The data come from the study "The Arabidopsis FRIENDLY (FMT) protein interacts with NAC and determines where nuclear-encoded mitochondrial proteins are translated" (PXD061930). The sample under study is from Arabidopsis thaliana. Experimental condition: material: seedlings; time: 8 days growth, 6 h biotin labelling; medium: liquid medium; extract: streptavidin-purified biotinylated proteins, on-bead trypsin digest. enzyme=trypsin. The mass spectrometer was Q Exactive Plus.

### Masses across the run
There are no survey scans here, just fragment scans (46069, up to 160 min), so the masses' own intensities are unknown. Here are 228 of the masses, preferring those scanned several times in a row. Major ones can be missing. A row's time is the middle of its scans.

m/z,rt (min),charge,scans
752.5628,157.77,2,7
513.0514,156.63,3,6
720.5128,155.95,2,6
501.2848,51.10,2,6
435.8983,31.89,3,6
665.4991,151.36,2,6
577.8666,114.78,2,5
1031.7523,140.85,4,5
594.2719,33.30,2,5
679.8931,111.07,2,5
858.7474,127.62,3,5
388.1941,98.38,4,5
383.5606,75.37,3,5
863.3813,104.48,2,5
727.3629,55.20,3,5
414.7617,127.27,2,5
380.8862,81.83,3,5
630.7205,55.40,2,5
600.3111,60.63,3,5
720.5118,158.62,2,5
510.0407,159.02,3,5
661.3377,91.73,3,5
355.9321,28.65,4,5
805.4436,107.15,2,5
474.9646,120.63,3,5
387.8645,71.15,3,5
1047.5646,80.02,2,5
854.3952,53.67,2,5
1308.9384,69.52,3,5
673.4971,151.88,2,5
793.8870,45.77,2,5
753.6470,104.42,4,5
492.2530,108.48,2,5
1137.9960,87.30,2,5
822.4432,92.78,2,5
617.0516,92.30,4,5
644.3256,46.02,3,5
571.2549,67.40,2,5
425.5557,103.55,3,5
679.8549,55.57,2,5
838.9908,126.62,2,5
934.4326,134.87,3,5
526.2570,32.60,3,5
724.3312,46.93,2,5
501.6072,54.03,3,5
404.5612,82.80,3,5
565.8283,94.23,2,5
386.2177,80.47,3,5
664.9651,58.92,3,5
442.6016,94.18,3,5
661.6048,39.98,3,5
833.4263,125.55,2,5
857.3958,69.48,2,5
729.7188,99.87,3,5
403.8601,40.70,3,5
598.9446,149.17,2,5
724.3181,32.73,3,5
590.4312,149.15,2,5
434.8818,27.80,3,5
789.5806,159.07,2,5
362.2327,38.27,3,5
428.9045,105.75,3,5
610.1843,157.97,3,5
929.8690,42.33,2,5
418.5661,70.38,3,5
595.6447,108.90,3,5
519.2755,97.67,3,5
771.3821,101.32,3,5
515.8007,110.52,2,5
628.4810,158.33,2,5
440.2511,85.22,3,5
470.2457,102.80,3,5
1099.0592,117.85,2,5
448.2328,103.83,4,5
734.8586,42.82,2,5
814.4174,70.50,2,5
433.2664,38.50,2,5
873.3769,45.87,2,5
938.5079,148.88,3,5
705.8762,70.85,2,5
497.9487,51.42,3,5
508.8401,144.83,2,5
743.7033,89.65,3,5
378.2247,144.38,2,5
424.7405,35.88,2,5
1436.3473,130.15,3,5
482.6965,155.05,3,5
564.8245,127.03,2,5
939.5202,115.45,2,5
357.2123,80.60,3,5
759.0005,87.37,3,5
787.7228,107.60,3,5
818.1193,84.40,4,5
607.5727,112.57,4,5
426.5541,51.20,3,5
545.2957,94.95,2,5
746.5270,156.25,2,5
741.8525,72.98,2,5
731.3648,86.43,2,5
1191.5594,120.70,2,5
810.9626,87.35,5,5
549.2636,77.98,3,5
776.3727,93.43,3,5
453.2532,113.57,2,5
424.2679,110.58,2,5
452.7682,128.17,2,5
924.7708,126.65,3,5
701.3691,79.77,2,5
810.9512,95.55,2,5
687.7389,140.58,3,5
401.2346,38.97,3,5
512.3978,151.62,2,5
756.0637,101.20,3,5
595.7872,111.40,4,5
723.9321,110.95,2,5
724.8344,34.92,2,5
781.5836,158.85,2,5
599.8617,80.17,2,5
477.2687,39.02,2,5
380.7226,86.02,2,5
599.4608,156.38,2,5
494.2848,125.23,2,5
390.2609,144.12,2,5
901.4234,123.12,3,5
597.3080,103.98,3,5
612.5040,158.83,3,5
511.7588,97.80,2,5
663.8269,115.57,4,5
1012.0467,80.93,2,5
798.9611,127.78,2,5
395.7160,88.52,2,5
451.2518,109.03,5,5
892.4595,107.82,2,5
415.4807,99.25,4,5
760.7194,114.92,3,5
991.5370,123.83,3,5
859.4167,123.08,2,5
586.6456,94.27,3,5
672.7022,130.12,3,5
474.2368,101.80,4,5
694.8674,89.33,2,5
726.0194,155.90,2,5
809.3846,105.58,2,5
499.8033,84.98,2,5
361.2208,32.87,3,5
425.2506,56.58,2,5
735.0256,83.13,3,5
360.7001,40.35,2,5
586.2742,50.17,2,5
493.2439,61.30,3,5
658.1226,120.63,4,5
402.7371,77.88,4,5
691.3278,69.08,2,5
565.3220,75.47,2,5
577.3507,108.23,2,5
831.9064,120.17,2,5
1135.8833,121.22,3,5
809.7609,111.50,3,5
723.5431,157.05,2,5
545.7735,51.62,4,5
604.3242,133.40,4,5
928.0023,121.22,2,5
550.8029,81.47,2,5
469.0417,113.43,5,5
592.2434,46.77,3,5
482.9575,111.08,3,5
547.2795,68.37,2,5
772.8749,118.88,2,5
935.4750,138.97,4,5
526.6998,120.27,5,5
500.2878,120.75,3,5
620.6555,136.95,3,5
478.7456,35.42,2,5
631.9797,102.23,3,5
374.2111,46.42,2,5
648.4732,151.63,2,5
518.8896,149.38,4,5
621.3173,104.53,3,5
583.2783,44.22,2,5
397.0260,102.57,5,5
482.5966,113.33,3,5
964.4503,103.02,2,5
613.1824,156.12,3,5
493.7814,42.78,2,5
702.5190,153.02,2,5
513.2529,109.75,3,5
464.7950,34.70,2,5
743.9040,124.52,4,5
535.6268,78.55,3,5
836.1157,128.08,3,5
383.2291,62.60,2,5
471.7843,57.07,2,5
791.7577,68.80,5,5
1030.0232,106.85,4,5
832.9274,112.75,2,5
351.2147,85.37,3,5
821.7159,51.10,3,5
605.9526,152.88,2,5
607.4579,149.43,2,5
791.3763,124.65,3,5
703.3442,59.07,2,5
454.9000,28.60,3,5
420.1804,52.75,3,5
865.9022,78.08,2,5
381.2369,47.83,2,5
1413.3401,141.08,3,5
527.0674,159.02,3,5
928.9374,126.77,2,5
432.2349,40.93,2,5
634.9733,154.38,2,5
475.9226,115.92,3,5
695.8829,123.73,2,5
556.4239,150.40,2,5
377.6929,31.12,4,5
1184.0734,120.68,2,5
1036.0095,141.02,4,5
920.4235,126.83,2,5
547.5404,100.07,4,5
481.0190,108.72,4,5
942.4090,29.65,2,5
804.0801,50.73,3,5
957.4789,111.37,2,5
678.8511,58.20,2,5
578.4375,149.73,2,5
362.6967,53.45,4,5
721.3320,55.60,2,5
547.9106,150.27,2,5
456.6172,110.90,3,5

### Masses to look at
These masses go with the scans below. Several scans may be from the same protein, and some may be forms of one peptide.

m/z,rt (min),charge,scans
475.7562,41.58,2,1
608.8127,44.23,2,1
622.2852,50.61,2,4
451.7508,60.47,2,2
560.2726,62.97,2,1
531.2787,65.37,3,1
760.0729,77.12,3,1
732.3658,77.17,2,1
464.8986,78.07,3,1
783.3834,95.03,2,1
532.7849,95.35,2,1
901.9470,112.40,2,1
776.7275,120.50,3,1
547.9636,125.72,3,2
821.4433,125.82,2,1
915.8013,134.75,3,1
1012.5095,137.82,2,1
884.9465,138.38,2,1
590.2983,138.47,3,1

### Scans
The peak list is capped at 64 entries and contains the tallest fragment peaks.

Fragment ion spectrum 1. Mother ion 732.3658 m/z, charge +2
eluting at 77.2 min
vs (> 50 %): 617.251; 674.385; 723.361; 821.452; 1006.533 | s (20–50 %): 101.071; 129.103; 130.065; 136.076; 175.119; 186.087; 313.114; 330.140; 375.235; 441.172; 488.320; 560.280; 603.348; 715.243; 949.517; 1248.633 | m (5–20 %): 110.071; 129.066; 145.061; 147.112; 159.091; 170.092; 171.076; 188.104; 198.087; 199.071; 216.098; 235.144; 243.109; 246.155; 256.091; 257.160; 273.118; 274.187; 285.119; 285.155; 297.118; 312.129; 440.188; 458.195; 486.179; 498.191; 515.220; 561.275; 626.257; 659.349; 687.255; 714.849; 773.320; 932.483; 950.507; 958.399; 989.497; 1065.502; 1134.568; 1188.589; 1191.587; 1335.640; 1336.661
Fragment matches: 175.119 -> y1 +R | 274.187 -> y2 +V | 375.235 -> y3 +T | 488.320 -> y4 +I | 603.348 -> y5 +D | 674.385 -> y6 +A | 821.452 -> y7 +F | 949.517 -> y8 +Q | 1006.533 -> y9 +G | 1248.633 -> y12 +GGQ | 216.098 -> b2 +QS | 273.118 -> b3 +G | 330.140 -> b4 +G | 458.195 -> b5 +Q | 515.220 -> b6 +G | 257.160 -> y2-NH3 | 932.483 -> y8-NH3 | 989.497 -> y9-NH3 | 198.087 -> b2-H2O | 199.071 -> b2-NH3 | 256.091 -> b3-NH3 | 312.129 -> b4-H2O | 313.114 -> b4-NH3 | 440.188 -> b5-H2O | 441.172 -> b5-NH3 | 498.191 -> b6-NH3 | 626.257 -> b7-NH3 | 773.320 -> b8-NH3 | 958.399 -> b10-H2O | 101.071 -> a1 | 188.104 -> a2 | 723.361 -> parent-H2O^2+ | 145.061 -> internal SG | 186.087 -> internal GQ | 243.109 -> internal GGQ
Peptide call: QSGGQGQFADITVR, probability 99%

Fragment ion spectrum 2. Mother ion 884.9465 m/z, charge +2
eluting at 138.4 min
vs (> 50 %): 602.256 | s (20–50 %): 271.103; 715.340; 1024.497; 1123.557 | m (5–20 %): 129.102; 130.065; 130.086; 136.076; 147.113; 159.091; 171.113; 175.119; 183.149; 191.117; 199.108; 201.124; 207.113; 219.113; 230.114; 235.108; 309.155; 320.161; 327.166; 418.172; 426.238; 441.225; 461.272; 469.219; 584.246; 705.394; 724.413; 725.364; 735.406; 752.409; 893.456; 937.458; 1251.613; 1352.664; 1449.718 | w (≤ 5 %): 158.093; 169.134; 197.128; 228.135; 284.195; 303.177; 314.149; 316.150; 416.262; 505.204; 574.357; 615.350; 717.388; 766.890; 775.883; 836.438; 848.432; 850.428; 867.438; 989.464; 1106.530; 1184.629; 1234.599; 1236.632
Fragment matches: 147.113 -> y1 +K | 461.272 -> y4 +SNL | 574.357 -> y5 +L | 705.394 -> y6 +M | 836.438 -> y7 +M | 893.456 -> y8 +G | 1024.497 -> y9 +M | 1123.557 -> y10 +V | 1251.613 -> y11 +Q | 1352.664 -> y12 +T | 1449.718 -> y13 +P | 725.364 -> y13^2+ | 775.883 -> y14^2+ +T | 219.113 -> b2 +AF | 320.161 -> b3 +T | 129.102 -> y1-H2O | 130.086 -> y1-NH3 | 1106.530 -> y10-NH3 | 1234.599 -> y11-NH3 | 766.890 -> y14-H2O^2+ | 191.117 -> a2 | 309.155 -> internal PTQ-H2O | 327.166 -> internal PTQ
Peptide call: AFTPTQVMGMMLSNLK, probability 99%

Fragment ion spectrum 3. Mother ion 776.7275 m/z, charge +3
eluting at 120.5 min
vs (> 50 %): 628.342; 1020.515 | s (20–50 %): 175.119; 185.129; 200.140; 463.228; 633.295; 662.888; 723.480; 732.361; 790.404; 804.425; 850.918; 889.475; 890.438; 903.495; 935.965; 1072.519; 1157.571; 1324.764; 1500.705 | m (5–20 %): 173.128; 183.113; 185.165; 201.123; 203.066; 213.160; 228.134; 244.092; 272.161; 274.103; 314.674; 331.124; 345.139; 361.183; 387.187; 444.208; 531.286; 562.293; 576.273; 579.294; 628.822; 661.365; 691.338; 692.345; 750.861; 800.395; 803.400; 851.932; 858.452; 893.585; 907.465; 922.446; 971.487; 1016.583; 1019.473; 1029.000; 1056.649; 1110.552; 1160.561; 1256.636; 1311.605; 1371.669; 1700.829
Fragment matches: 175.119 -> y1 +R | 463.228 -> y5 | 562.293 -> y6 +V | 661.365 -> y7 +V | 790.404 -> y8 +E | 889.475 -> y9 +V | 1020.515 -> y10 +M | 1157.571 -> y11 +H | 579.294 -> y11^2+ | 1256.636 -> y12 +V | 628.822 -> y12^2+ | 1371.669 -> y13 +D | 1500.705 -> y14 +E | 750.861 -> y14^2+ | 800.395 -> y15^2+ +V | 1700.829 -> y16 +T | 850.918 -> y16^2+ | 907.465 -> y17^2+ +L | 935.965 -> y18^2+ +G | 971.487 -> y19^2+ +A | 1029.000 -> y20^2+ +D | 185.129 -> b2 +AL | 272.161 -> b3 +S | 387.187 -> b4 +D | 1072.519 -> b11 | 173.128 -> internal LS-CO | 183.113 -> internal LS-H2O | 201.123 -> internal LS | 203.066 -> internal SD | 244.092 -> internal DAG | 274.103 -> internal SDA | 331.124 -> internal SDAG
Peptide call: ALSDAGLTVEDVHMVEVVGSGSR, probability 90%

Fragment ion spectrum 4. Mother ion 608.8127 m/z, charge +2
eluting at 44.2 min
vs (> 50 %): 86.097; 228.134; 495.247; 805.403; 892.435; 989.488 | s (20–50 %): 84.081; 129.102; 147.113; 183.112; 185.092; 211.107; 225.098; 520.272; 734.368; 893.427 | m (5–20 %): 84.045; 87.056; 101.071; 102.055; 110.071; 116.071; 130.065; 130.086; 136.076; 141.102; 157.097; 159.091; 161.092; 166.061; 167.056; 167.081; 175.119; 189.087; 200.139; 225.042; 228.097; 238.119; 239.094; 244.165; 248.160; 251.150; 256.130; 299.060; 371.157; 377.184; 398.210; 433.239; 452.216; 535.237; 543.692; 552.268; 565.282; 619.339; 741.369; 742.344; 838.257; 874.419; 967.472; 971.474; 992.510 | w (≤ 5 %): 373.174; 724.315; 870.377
Fragment matches: 147.113 -> y1 +K | 248.160 -> y2 +T | 433.239 -> y4 +GQ | 520.272 -> y5 +S | 619.339 -> y6 +V | 734.368 -> y7 +D | 805.403 -> y8 +A | 892.435 -> y9 +S | 989.488 -> y10 +P | 495.247 -> y10^2+ | 552.268 -> y11^2+ +N | 228.134 -> b2 +LN | 129.102 -> y1-H2O | 130.086 -> y1-NH3 | 874.419 -> y9-H2O | 971.474 -> y10-H2O | 211.107 -> b2-NH3 | 200.139 -> a2 | 157.097 -> internal PS-CO | 167.081 -> internal PS-H2O | 185.092 -> internal PS | 238.119 -> internal PSA-H2O | 256.130 -> internal PSA | 371.157 -> internal PSAD | 373.174 -> internal SADV | 84.045 -> imm. Q-NH3 | 84.081 -> imm. K-NH3 | 86.097 -> imm. L/I | 87.056 -> imm. N | 101.071 -> imm. Q
Peptide call: LNPSADVSGQTK, probability 99%

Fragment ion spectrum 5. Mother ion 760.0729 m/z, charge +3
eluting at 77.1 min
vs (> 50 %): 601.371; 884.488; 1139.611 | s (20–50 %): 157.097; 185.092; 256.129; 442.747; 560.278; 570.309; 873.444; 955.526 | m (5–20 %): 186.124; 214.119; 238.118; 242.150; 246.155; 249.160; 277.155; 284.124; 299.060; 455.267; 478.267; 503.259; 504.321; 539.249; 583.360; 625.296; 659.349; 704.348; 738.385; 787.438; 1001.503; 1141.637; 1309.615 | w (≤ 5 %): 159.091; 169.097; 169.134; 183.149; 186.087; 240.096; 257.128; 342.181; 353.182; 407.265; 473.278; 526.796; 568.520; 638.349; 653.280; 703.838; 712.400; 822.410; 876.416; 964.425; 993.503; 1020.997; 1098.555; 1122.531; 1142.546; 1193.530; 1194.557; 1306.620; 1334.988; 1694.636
Fragment matches: -
Peptide call: no reliable match

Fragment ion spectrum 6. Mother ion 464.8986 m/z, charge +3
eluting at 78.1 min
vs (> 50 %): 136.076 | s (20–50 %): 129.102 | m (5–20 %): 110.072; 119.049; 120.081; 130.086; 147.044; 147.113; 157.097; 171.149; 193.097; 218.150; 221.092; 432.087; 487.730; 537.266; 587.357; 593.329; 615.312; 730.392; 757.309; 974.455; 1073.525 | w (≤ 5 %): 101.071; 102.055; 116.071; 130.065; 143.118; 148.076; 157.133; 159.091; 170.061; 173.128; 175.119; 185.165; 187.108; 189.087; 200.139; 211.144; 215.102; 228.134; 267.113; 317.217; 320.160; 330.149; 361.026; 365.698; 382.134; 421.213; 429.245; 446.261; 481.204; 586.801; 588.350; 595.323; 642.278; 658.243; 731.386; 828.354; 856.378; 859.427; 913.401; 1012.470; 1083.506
Fragment matches: 147.113 -> y1 +K | 218.150 -> y2 +A | 317.217 -> y3 +V | 446.261 -> y4 +E | 593.329 -> y5 +F | 730.392 -> y6 +H | 365.698 -> y6^2+ | 859.427 -> y7 +E | 974.455 -> y8 +D | 487.730 -> y8^2+ | 1073.525 -> y9 +V | 537.266 -> y9^2+ | 586.801 -> y10^2+ +V | 615.312 -> y11^2+ +G | 221.092 -> b2 +YG | 320.160 -> b3 +V | 129.102 -> y1-H2O | 130.086 -> y1-NH3 | 200.139 -> y2-H2O | 421.213 -> y7-H2O^2+ | 193.097 -> a2 | 157.097 -> internal GV | 187.108 -> internal VD-CO | 215.102 -> internal VD | 382.134 -> internal DEH | 481.204 -> internal VDEH | 102.055 -> imm. E | 110.072 -> imm. H | 120.081 -> imm. F | 136.076 -> imm. Y
Peptide call: YGVVDEHFEVAK, probability 99%

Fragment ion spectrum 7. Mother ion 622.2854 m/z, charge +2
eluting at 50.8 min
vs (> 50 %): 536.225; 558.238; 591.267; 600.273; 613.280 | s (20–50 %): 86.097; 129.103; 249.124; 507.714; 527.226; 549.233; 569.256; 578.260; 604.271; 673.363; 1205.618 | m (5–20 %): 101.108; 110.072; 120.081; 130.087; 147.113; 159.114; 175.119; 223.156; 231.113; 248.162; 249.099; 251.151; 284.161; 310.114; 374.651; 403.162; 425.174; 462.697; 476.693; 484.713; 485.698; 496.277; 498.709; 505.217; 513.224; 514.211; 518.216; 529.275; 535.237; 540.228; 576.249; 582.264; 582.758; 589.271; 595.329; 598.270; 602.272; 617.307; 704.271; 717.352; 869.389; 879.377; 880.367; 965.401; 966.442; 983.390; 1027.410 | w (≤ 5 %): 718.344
Fragment matches: -
Peptide call: none found

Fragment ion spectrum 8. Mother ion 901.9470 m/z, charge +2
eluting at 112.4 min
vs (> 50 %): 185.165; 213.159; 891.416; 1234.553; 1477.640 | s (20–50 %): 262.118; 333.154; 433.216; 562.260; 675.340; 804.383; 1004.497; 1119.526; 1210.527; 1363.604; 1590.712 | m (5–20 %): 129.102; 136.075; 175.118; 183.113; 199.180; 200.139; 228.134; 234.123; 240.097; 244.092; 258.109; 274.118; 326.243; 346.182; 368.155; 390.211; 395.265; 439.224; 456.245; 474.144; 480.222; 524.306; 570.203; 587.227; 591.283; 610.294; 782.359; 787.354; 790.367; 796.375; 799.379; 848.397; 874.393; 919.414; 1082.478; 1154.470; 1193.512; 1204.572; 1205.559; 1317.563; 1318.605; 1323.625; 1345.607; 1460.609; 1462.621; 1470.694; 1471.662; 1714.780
Fragment matches: 175.118 -> y1 +R | 346.182 -> y3 +GN | 433.216 -> y4 +S | 562.260 -> y5 +E | 675.340 -> y6 +L | 804.383 -> y7 +E | 891.416 -> y8 +S | 1004.497 -> y9 +I | 1119.526 -> y10 +D | 1234.553 -> y11 +D | 1363.604 -> y12 +E | 1477.640 -> y13 +N | 1590.712 -> y14 +L | 213.159 -> b2 +VL | 326.243 -> b3 +L | 799.379 -> b7 | 787.354 -> y7-NH3 | 874.393 -> y8-NH3 | 1460.609 -> y13-NH3 | 782.359 -> b7-NH3 | 185.165 -> a2 | 200.139 -> internal LN-CO | 228.134 -> internal LN | 244.092 -> internal NE | 474.144 -> internal NEDD
Peptide call: VLLNEDDISELESGNR, probability 90%

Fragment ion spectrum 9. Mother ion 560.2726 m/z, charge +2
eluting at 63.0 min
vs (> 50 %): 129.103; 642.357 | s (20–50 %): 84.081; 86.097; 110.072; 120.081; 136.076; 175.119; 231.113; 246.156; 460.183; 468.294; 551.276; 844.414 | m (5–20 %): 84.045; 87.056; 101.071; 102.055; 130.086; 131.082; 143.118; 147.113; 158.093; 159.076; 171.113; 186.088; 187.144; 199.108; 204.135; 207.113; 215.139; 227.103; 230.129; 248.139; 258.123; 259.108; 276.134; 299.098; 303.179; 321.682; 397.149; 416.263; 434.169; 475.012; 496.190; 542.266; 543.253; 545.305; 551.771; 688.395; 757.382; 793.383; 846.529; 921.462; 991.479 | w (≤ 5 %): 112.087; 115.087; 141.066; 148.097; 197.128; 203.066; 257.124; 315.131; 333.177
Fragment matches: 175.119 -> y1 +R | 303.179 -> y2 +Q | 416.263 -> y3 +L | 545.305 -> y4 +E | 642.357 -> y5 +P | 321.682 -> y5^2+ | 757.382 -> y6 +D | 844.414 -> y7 +S | 991.479 -> y8 +F | 276.134 -> b2 +QF | 158.093 -> y1-NH3 | 258.123 -> b2-H2O | 259.108 -> b2-NH3 | 460.183 -> b4-H2O | 101.071 -> a1 | 248.139 -> a2 | 551.276 -> parent-H2O^2+ | 199.108 -> internal PE-CO | 203.066 -> internal SD | 227.103 -> internal PE | 84.045 -> imm. E-H2O | 86.097 -> imm. L/I | 102.055 -> imm. E | 112.087 -> imm. R-NH3 | 120.081 -> imm. F
Peptide call: QFSDPELQR, probability 99%

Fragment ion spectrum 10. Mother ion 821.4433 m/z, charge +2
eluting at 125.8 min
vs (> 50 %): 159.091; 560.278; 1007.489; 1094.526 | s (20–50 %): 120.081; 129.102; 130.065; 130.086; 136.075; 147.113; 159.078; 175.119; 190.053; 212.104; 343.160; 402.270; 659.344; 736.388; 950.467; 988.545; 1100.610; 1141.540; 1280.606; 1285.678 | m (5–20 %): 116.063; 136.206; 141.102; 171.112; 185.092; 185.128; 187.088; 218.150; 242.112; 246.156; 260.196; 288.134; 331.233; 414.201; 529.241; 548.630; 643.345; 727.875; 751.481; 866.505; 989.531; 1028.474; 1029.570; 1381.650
Fragment matches: 147.113 -> y1 +K | 260.196 -> y2 +I | 331.233 -> y3 +A | 402.270 -> y4 +A | 751.481 -> y7 +HLV | 866.505 -> y8 +D | 1029.570 -> y9 +Y | 1100.610 -> y10 +A | 1285.678 -> y12 +GQ | 643.345 -> y12^2+ | 736.388 -> y13^2+ +W | 171.112 -> b2 +VA | 1141.540 -> b10 | 129.102 -> y1-H2O | 130.086 -> y1-NH3 | 727.875 -> y13-NH3^2+ | 529.241 -> internal YDHL | 136.075 -> imm. Y | 159.091 -> imm. W
Peptide call: VAWGQAYDHLVAAIK, probability 99%

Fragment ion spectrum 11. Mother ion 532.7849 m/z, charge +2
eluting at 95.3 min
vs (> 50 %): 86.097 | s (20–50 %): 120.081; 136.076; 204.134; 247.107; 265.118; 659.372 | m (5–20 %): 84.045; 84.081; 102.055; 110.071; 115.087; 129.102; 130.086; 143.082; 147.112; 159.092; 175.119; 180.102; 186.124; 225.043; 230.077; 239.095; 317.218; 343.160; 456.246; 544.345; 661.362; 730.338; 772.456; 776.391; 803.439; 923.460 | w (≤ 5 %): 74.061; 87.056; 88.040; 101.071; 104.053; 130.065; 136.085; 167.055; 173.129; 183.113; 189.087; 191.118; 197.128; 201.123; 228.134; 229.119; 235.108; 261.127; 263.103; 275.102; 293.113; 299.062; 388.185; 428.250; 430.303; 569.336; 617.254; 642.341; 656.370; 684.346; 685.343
Fragment matches: 147.112 -> y1 +K | 204.134 -> y2 +G | 317.218 -> y3 +I | 430.303 -> y4 +I | 544.345 -> y5 +N | 659.372 -> y6 +D | 772.456 -> y7 +L | 293.113 -> b2 +EY | 129.102 -> y1-H2O | 130.086 -> y1-NH3 | 186.124 -> y2-H2O | 642.341 -> y6-NH3 | 275.102 -> b2-H2O | 388.185 -> b3-H2O | 617.254 -> b5-H2O | 730.338 -> b6-H2O | 102.055 -> a1 | 265.118 -> a2 | 201.123 -> internal LD-CO | 228.134 -> internal NI | 229.119 -> internal LD | 230.077 -> internal DN | 343.160 -> internal LDN | 456.246 -> internal LDNI | 84.045 -> imm. E-H2O | 84.081 -> imm. K-NH3 | 86.097 -> imm. L/I | 87.056 -> imm. N | 88.040 -> imm. D | 136.076 -> imm. Y
Peptide call: EYLDNIIGK, probability 99%

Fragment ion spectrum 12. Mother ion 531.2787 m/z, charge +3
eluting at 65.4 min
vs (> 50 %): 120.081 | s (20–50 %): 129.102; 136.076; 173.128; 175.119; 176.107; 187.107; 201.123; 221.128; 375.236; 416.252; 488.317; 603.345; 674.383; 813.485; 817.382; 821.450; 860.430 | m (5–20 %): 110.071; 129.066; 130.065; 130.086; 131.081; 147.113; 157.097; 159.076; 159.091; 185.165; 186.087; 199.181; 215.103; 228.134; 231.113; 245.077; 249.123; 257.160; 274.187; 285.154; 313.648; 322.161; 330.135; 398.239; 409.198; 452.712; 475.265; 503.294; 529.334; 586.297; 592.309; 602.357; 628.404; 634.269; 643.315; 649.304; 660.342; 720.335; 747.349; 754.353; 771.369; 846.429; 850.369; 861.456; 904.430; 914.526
Against scan 1, the neutral mass is about 128.10 Da heavier. Shared peaks include scan 1's y1, y2, y3, y4, y5, y6 and y7. Moved by the same mass: that scan's b5 to 586.297 (b6 here), b6 to 643.315 (b7 here).
Fragment matches: 175.119 -> y1 +R | 274.187 -> y2 +V | 375.236 -> y3 +T | 488.317 -> y4 +I | 603.345 -> y5 +D | 674.383 -> y6 +A | 821.450 -> y7 +F | 257.160 -> b2 +KQ | 586.297 -> b6 | 643.315 -> b7 +G | 322.161 -> b7^2+ | 771.369 -> b8 +Q | 120.081 -> b2-H2O^2+ | 313.648 -> b7-NH3^2+ | 754.353 -> b8-NH3
Peptide call: KQSGGQGQFADITVR, probability 99%

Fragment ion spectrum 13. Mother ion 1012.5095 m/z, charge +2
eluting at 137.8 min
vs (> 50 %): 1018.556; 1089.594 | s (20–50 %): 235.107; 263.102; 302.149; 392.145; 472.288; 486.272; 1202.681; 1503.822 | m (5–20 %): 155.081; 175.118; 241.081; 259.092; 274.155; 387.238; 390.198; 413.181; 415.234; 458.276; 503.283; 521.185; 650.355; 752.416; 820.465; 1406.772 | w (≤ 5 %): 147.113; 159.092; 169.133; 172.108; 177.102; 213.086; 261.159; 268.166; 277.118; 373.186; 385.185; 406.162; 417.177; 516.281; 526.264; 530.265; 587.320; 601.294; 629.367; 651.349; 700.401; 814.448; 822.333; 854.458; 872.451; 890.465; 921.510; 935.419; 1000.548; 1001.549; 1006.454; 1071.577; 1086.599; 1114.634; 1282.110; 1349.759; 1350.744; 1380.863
Fragment matches: 147.113 -> y1 +K | 390.198 -> y4 +GGE | 503.283 -> y5 +L | 650.355 -> y6 +F | 820.465 -> y8 +GL | 921.510 -> y9 +T | 1018.556 -> y10 +P | 1089.594 -> y11 +A | 1202.681 -> y12 +L | 1349.759 -> y13 +F | 1406.772 -> y14 +G | 1503.822 -> y15 +P | 752.416 -> y15^2+ | 263.102 -> b2 +DF | 392.145 -> b3 +E | 521.185 -> b4 +E | 822.333 -> b7 +PGF | 935.419 -> b8 +L | 1006.454 -> b9 +A | 1000.548 -> y10-H2O | 1001.549 -> y10-NH3 | 1071.577 -> y11-H2O | 872.451 -> y17-H2O^2+ | 235.107 -> a2 | 155.081 -> internal PG | 241.081 -> internal EE-H2O | 259.092 -> internal EE | 261.159 -> internal FL | 277.118 -> internal FE | 302.149 -> internal PGF | 406.162 -> internal FEE | 415.234 -> internal PGFL | 486.272 -> internal PGFLA | 516.281 -> internal PTGLF | 629.367 -> internal PTGLFL
Peptide call: DFEEPGFLAPTGLFLGGEK, probability 99%

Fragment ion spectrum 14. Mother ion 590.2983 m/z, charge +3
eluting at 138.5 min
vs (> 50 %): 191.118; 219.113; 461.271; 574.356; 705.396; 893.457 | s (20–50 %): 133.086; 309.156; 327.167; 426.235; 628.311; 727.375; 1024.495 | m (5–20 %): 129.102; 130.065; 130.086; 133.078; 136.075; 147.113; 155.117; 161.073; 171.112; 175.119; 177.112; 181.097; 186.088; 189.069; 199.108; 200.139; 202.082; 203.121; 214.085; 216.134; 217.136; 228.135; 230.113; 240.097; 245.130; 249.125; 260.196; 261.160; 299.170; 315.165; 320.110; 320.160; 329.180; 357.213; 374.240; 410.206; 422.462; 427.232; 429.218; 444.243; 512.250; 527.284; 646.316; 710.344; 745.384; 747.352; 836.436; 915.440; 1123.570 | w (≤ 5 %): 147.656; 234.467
Same neutral mass as scan 2, at another charge and at about the same time. The peaks in common include scan 2's y1, y4, y5, y6, y7, y8, y9 and y10.
Fragment matches: 147.113 -> y1 +K | 260.196 -> y2 +L | 374.240 -> y3 +N | 461.271 -> y4 +S | 574.356 -> y5 +L | 705.396 -> y6 +M | 836.436 -> y7 +M | 893.457 -> y8 +G | 1024.495 -> y9 +M | 1123.570 -> y10 +V | 219.113 -> b2 +AF | 320.160 -> b3 +T | 646.316 -> b6 +PTQ | 745.384 -> b7 +V | 129.102 -> y1-H2O | 130.086 -> y1-NH3 | 357.213 -> y3-NH3 | 444.243 -> y4-NH3 | 410.206 -> y7-NH3^2+ | 628.311 -> b6-H2O | 727.375 -> b7-H2O | 915.440 -> b9-H2O | 191.118 -> a2 | 161.073 -> internal MG-CO | 171.112 -> internal TP-CO | 181.097 -> internal TP-H2O | 189.069 -> internal MG | 199.108 -> internal TP | 200.139 -> internal QV-CO | 202.082 -> internal SN | 217.136 -> internal ML-CO | 228.135 -> internal QV | 230.113 -> internal TQ | 245.130 -> internal ML | 249.125 -> internal FT | 309.156 -> internal PTQ-H2O | 315.165 -> internal LSN | 320.110 -> internal MGM | 327.167 -> internal PTQ | 329.180 -> internal TQV | 426.235 -> internal PTQV
Peptide call: AFTPTQVMGMMLSNLK, probability 99%

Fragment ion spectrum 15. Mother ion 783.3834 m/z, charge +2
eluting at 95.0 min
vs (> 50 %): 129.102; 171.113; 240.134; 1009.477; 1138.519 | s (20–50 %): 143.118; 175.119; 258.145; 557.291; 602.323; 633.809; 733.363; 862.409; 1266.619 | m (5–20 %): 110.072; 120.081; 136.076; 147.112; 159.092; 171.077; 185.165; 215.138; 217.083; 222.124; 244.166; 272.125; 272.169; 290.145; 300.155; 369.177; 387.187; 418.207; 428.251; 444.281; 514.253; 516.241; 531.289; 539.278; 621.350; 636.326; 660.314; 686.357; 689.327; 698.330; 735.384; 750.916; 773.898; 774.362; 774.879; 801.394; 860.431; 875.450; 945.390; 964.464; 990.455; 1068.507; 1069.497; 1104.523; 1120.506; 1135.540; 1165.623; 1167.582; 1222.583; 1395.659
Fragment matches: 175.119 -> y1 +R | 290.145 -> y2 +D | 418.207 -> y3 +Q | 531.289 -> y4 +L | 602.323 -> y5 +A | 733.363 -> y6 +M | 862.409 -> y7 +E | 1009.477 -> y8 +F | 1138.519 -> y9 +E | 1266.619 -> y10 +K | 633.809 -> y10^2+ | 1395.659 -> y11 +E | 698.330 -> y11^2+ | 171.113 -> b2 +AV | 300.155 -> b3 +E | 428.251 -> b4 +K | 557.291 -> b5 +E | 1120.506 -> y9-H2O | 689.327 -> y11-H2O^2+ | 539.278 -> b5-H2O | 686.357 -> b6-H2O | 143.118 -> a2 | 774.879 -> parent-NH3^2+ | 240.134 -> internal EK-H2O | 258.145 -> internal EK | 369.177 -> internal EKE-H2O | 387.187 -> internal EKE | 120.081 -> imm. F
Peptide call: AVEKEFEMALQDR, probability 99%

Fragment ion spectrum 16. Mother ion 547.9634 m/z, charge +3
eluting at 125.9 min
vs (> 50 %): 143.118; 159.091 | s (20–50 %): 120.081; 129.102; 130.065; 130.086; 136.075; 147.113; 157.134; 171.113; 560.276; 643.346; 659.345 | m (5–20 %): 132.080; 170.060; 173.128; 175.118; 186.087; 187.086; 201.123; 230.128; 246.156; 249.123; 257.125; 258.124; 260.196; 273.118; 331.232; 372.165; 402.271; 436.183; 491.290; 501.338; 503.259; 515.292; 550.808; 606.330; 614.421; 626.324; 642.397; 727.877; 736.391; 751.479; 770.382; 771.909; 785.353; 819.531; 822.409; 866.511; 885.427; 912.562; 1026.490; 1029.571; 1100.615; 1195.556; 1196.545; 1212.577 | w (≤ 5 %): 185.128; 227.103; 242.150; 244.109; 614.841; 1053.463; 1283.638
Same neutral mass as scan 10, in a different charge state and at about the same time. Recurring here: scan 10's y3, y4, y7, y8, y9, y10, y12^2+ and y13^2+.
Fragment matches: 147.113 -> y1 +K | 260.196 -> y2 +I | 331.232 -> y3 +A | 402.271 -> y4 +A | 501.338 -> y5 +V | 614.421 -> y6 +L | 751.479 -> y7 +H | 866.511 -> y8 +D | 1029.571 -> y9 +Y | 515.292 -> y9^2+ | 1100.615 -> y10 +A | 550.808 -> y10^2+ | 614.841 -> y11^2+ +Q | 643.346 -> y12^2+ +G | 736.391 -> y13^2+ +W | 771.909 -> y14^2+ +A | 171.113 -> b2 +VA | 129.102 -> y1-H2O | 130.086 -> y1-NH3 | 606.330 -> y11-NH3^2+ | 727.877 -> y13-NH3^2+ | 143.118 -> a2 | 157.134 -> internal AI-CO | 185.128 -> internal AI | 186.087 -> internal GQ | 230.128 -> internal AW-CO | 242.150 -> internal VAA | 244.109 -> internal WG | 257.125 -> internal GQA | 258.124 -> internal AW | 372.165 -> internal WGQ | 136.075 -> imm. Y | 159.091 -> imm. W
Peptide call: VAWGQAYDHLVAAIK, probability 99%

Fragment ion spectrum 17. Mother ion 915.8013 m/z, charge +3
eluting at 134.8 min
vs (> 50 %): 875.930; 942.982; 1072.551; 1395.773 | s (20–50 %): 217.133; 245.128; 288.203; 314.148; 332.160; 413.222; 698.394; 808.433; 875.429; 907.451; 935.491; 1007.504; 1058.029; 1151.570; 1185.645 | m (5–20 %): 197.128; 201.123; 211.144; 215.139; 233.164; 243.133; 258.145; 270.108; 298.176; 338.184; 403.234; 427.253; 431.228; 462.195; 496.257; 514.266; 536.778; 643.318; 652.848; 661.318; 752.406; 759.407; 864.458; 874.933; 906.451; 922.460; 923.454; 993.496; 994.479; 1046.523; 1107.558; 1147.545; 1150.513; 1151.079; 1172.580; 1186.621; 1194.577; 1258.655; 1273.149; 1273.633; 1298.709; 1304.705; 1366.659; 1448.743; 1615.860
Fragment matches: 288.203 -> y2 +IR | 864.458 -> y7 | 935.491 -> y8 +A | 1072.551 -> y9 +H | 536.778 -> y9^2+ | 1185.645 -> y10 +I | 1298.709 -> y11 +L | 1395.773 -> y12 +P | 698.394 -> y12^2+ | 1615.860 -> y14 +GY | 808.433 -> y14^2+ | 942.982 -> y17^2+ +GPD | 1007.504 -> y18^2+ +E | 1058.029 -> y19^2+ +T | 1107.558 -> y20^2+ +V | 1151.079 -> y21^2+ +S | 1273.149 -> y23^2+ +PF | 201.123 -> b2 +SL | 298.176 -> b3 +P | 514.266 -> b5-H2O | 211.144 -> internal LP | 215.139 -> internal EI-CO | 217.133 -> internal PF-CO | 243.133 -> internal EI | 245.128 -> internal PF | 270.108 -> internal GPD | 314.148 -> internal PFS-H2O | 332.160 -> internal PFS | 431.228 -> internal PFSV | 661.318 -> internal PFSVTE
Peptide call: SLPFSVTEGPDGYPLIHANYLGEIR, probability 99%

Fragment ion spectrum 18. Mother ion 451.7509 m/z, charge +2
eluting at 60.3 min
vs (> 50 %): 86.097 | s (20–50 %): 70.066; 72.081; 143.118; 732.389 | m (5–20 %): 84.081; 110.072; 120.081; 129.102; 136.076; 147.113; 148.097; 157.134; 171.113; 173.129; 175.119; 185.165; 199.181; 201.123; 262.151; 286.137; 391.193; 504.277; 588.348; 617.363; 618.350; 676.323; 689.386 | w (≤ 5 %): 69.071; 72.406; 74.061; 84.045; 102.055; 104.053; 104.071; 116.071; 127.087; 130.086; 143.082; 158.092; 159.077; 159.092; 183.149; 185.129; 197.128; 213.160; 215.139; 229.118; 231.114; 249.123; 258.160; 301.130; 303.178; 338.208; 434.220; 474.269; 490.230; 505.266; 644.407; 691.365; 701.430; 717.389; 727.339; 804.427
Fragment matches: 175.119 -> y1 +R | 262.151 -> y2 +S | 391.193 -> y3 +E | 504.277 -> y4 +I | 617.363 -> y5 +L | 732.389 -> y6 +D | 171.113 -> b2 +AV | 286.137 -> b3 +D | 158.092 -> y1-NH3 | 143.118 -> a2 | 201.123 -> internal DL-CO | 229.118 -> internal DL | 72.081 -> imm. V | 84.045 -> imm. E-H2O | 86.097 -> imm. L/I | 102.055 -> imm. E
Peptide call: AVDLIESR, probability 99%

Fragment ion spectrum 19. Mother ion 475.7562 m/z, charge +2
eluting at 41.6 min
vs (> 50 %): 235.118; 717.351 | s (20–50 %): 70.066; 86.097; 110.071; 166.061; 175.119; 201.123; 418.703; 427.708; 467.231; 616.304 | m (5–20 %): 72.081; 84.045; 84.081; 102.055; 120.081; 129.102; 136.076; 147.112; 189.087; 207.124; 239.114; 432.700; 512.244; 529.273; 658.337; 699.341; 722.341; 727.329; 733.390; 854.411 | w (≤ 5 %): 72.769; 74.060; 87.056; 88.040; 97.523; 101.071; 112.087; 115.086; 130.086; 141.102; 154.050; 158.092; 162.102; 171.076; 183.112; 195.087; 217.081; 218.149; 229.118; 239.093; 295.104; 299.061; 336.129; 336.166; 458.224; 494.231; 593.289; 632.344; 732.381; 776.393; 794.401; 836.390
Fragment matches: 175.119 -> y1 +R | 794.401 -> y6 | 776.393 -> b6 | 158.092 -> y1-NH3 | 72.081 -> imm. V | 84.045 -> imm. E-H2O | 86.097 -> imm. L/I | 88.040 -> imm. D | 102.055 -> imm. E | 112.087 -> imm. R-NH3 | 136.076 -> imm. Y
Peptide call: RLVEYDR, probability 65%; or other, probability 35%

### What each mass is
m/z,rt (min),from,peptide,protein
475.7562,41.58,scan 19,RLVEYDR (uncertain),"F1P2.160, if the peptide is right"
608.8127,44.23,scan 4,LNPSADVSGQTK,Trafficking protein particle complex subunit 13 (A0A654F2Y3)
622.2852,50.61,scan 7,not assigned,-
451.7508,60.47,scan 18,AVDLIESR,CINV1
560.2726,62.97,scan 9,QFSDPELQR,HSP70-15 (or a close relative)
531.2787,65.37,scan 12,KQSGGQGQFADITVR,CPEFG
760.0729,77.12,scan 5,not assigned,-
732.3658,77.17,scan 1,QSGGQGQFADITVR,CPEFG
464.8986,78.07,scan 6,YGVVDEHFEVAK,AHB1
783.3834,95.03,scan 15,AVEKEFEMALQDR,HSP70-15 (or a close relative)
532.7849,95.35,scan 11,EYLDNIIGK,F1P2.160
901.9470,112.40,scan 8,VLLNEDDISELESGNR,F1P2.160
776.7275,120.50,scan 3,ALSDAGLTVEDVHMVEVVGSGSR,HSP70-15
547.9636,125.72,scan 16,VAWGQAYDHLVAAIK,AHB1
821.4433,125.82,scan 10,VAWGQAYDHLVAAIK,AHB1
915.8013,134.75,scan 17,SLPFSVTEGPDGYPLIHANYLGEIR,HSP70-15
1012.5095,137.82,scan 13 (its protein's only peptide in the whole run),DFEEPGFLAPTGLFLGGEK,PRF1 (rests on one peptide)
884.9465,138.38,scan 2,AFTPTQVMGMMLSNLK,HSP70-15 (or a close relative)
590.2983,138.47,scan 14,AFTPTQVMGMMLSNLK,HSP70-15 (or a close relative)

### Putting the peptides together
- Scans 1 and 12: 2 peptides of Elongation factor G, chloroplastic (CPEFG, Q9SI75). These scans cover residues 585-599 of its 783 residues.
- Scans 2, 3, 9, 14, 15 and 17: 5 peptides of Heat shock 70 kDa protein 15 (HSP70-15, F4HQD4). These scans cover residues 74-82, 86-126, 321-343 and 602-614 of its 831 residues. 3 of the peptides could also come from a close relative.
- Scans 6, 10 and 16: 2 peptides of Anaerobic nitrite reductase AHB1 (AHB1, O24520). These scans cover residues 107-118 and 139-153 of its 160 residues.
- Scans 8 and 11: 2 peptides of Transcription regulator/ zinc ion binding protein (F1P2.160, Q9SN77). These scans cover residues 48-56 and 293-308 of its 408 residues. Scan 19 may belong here too.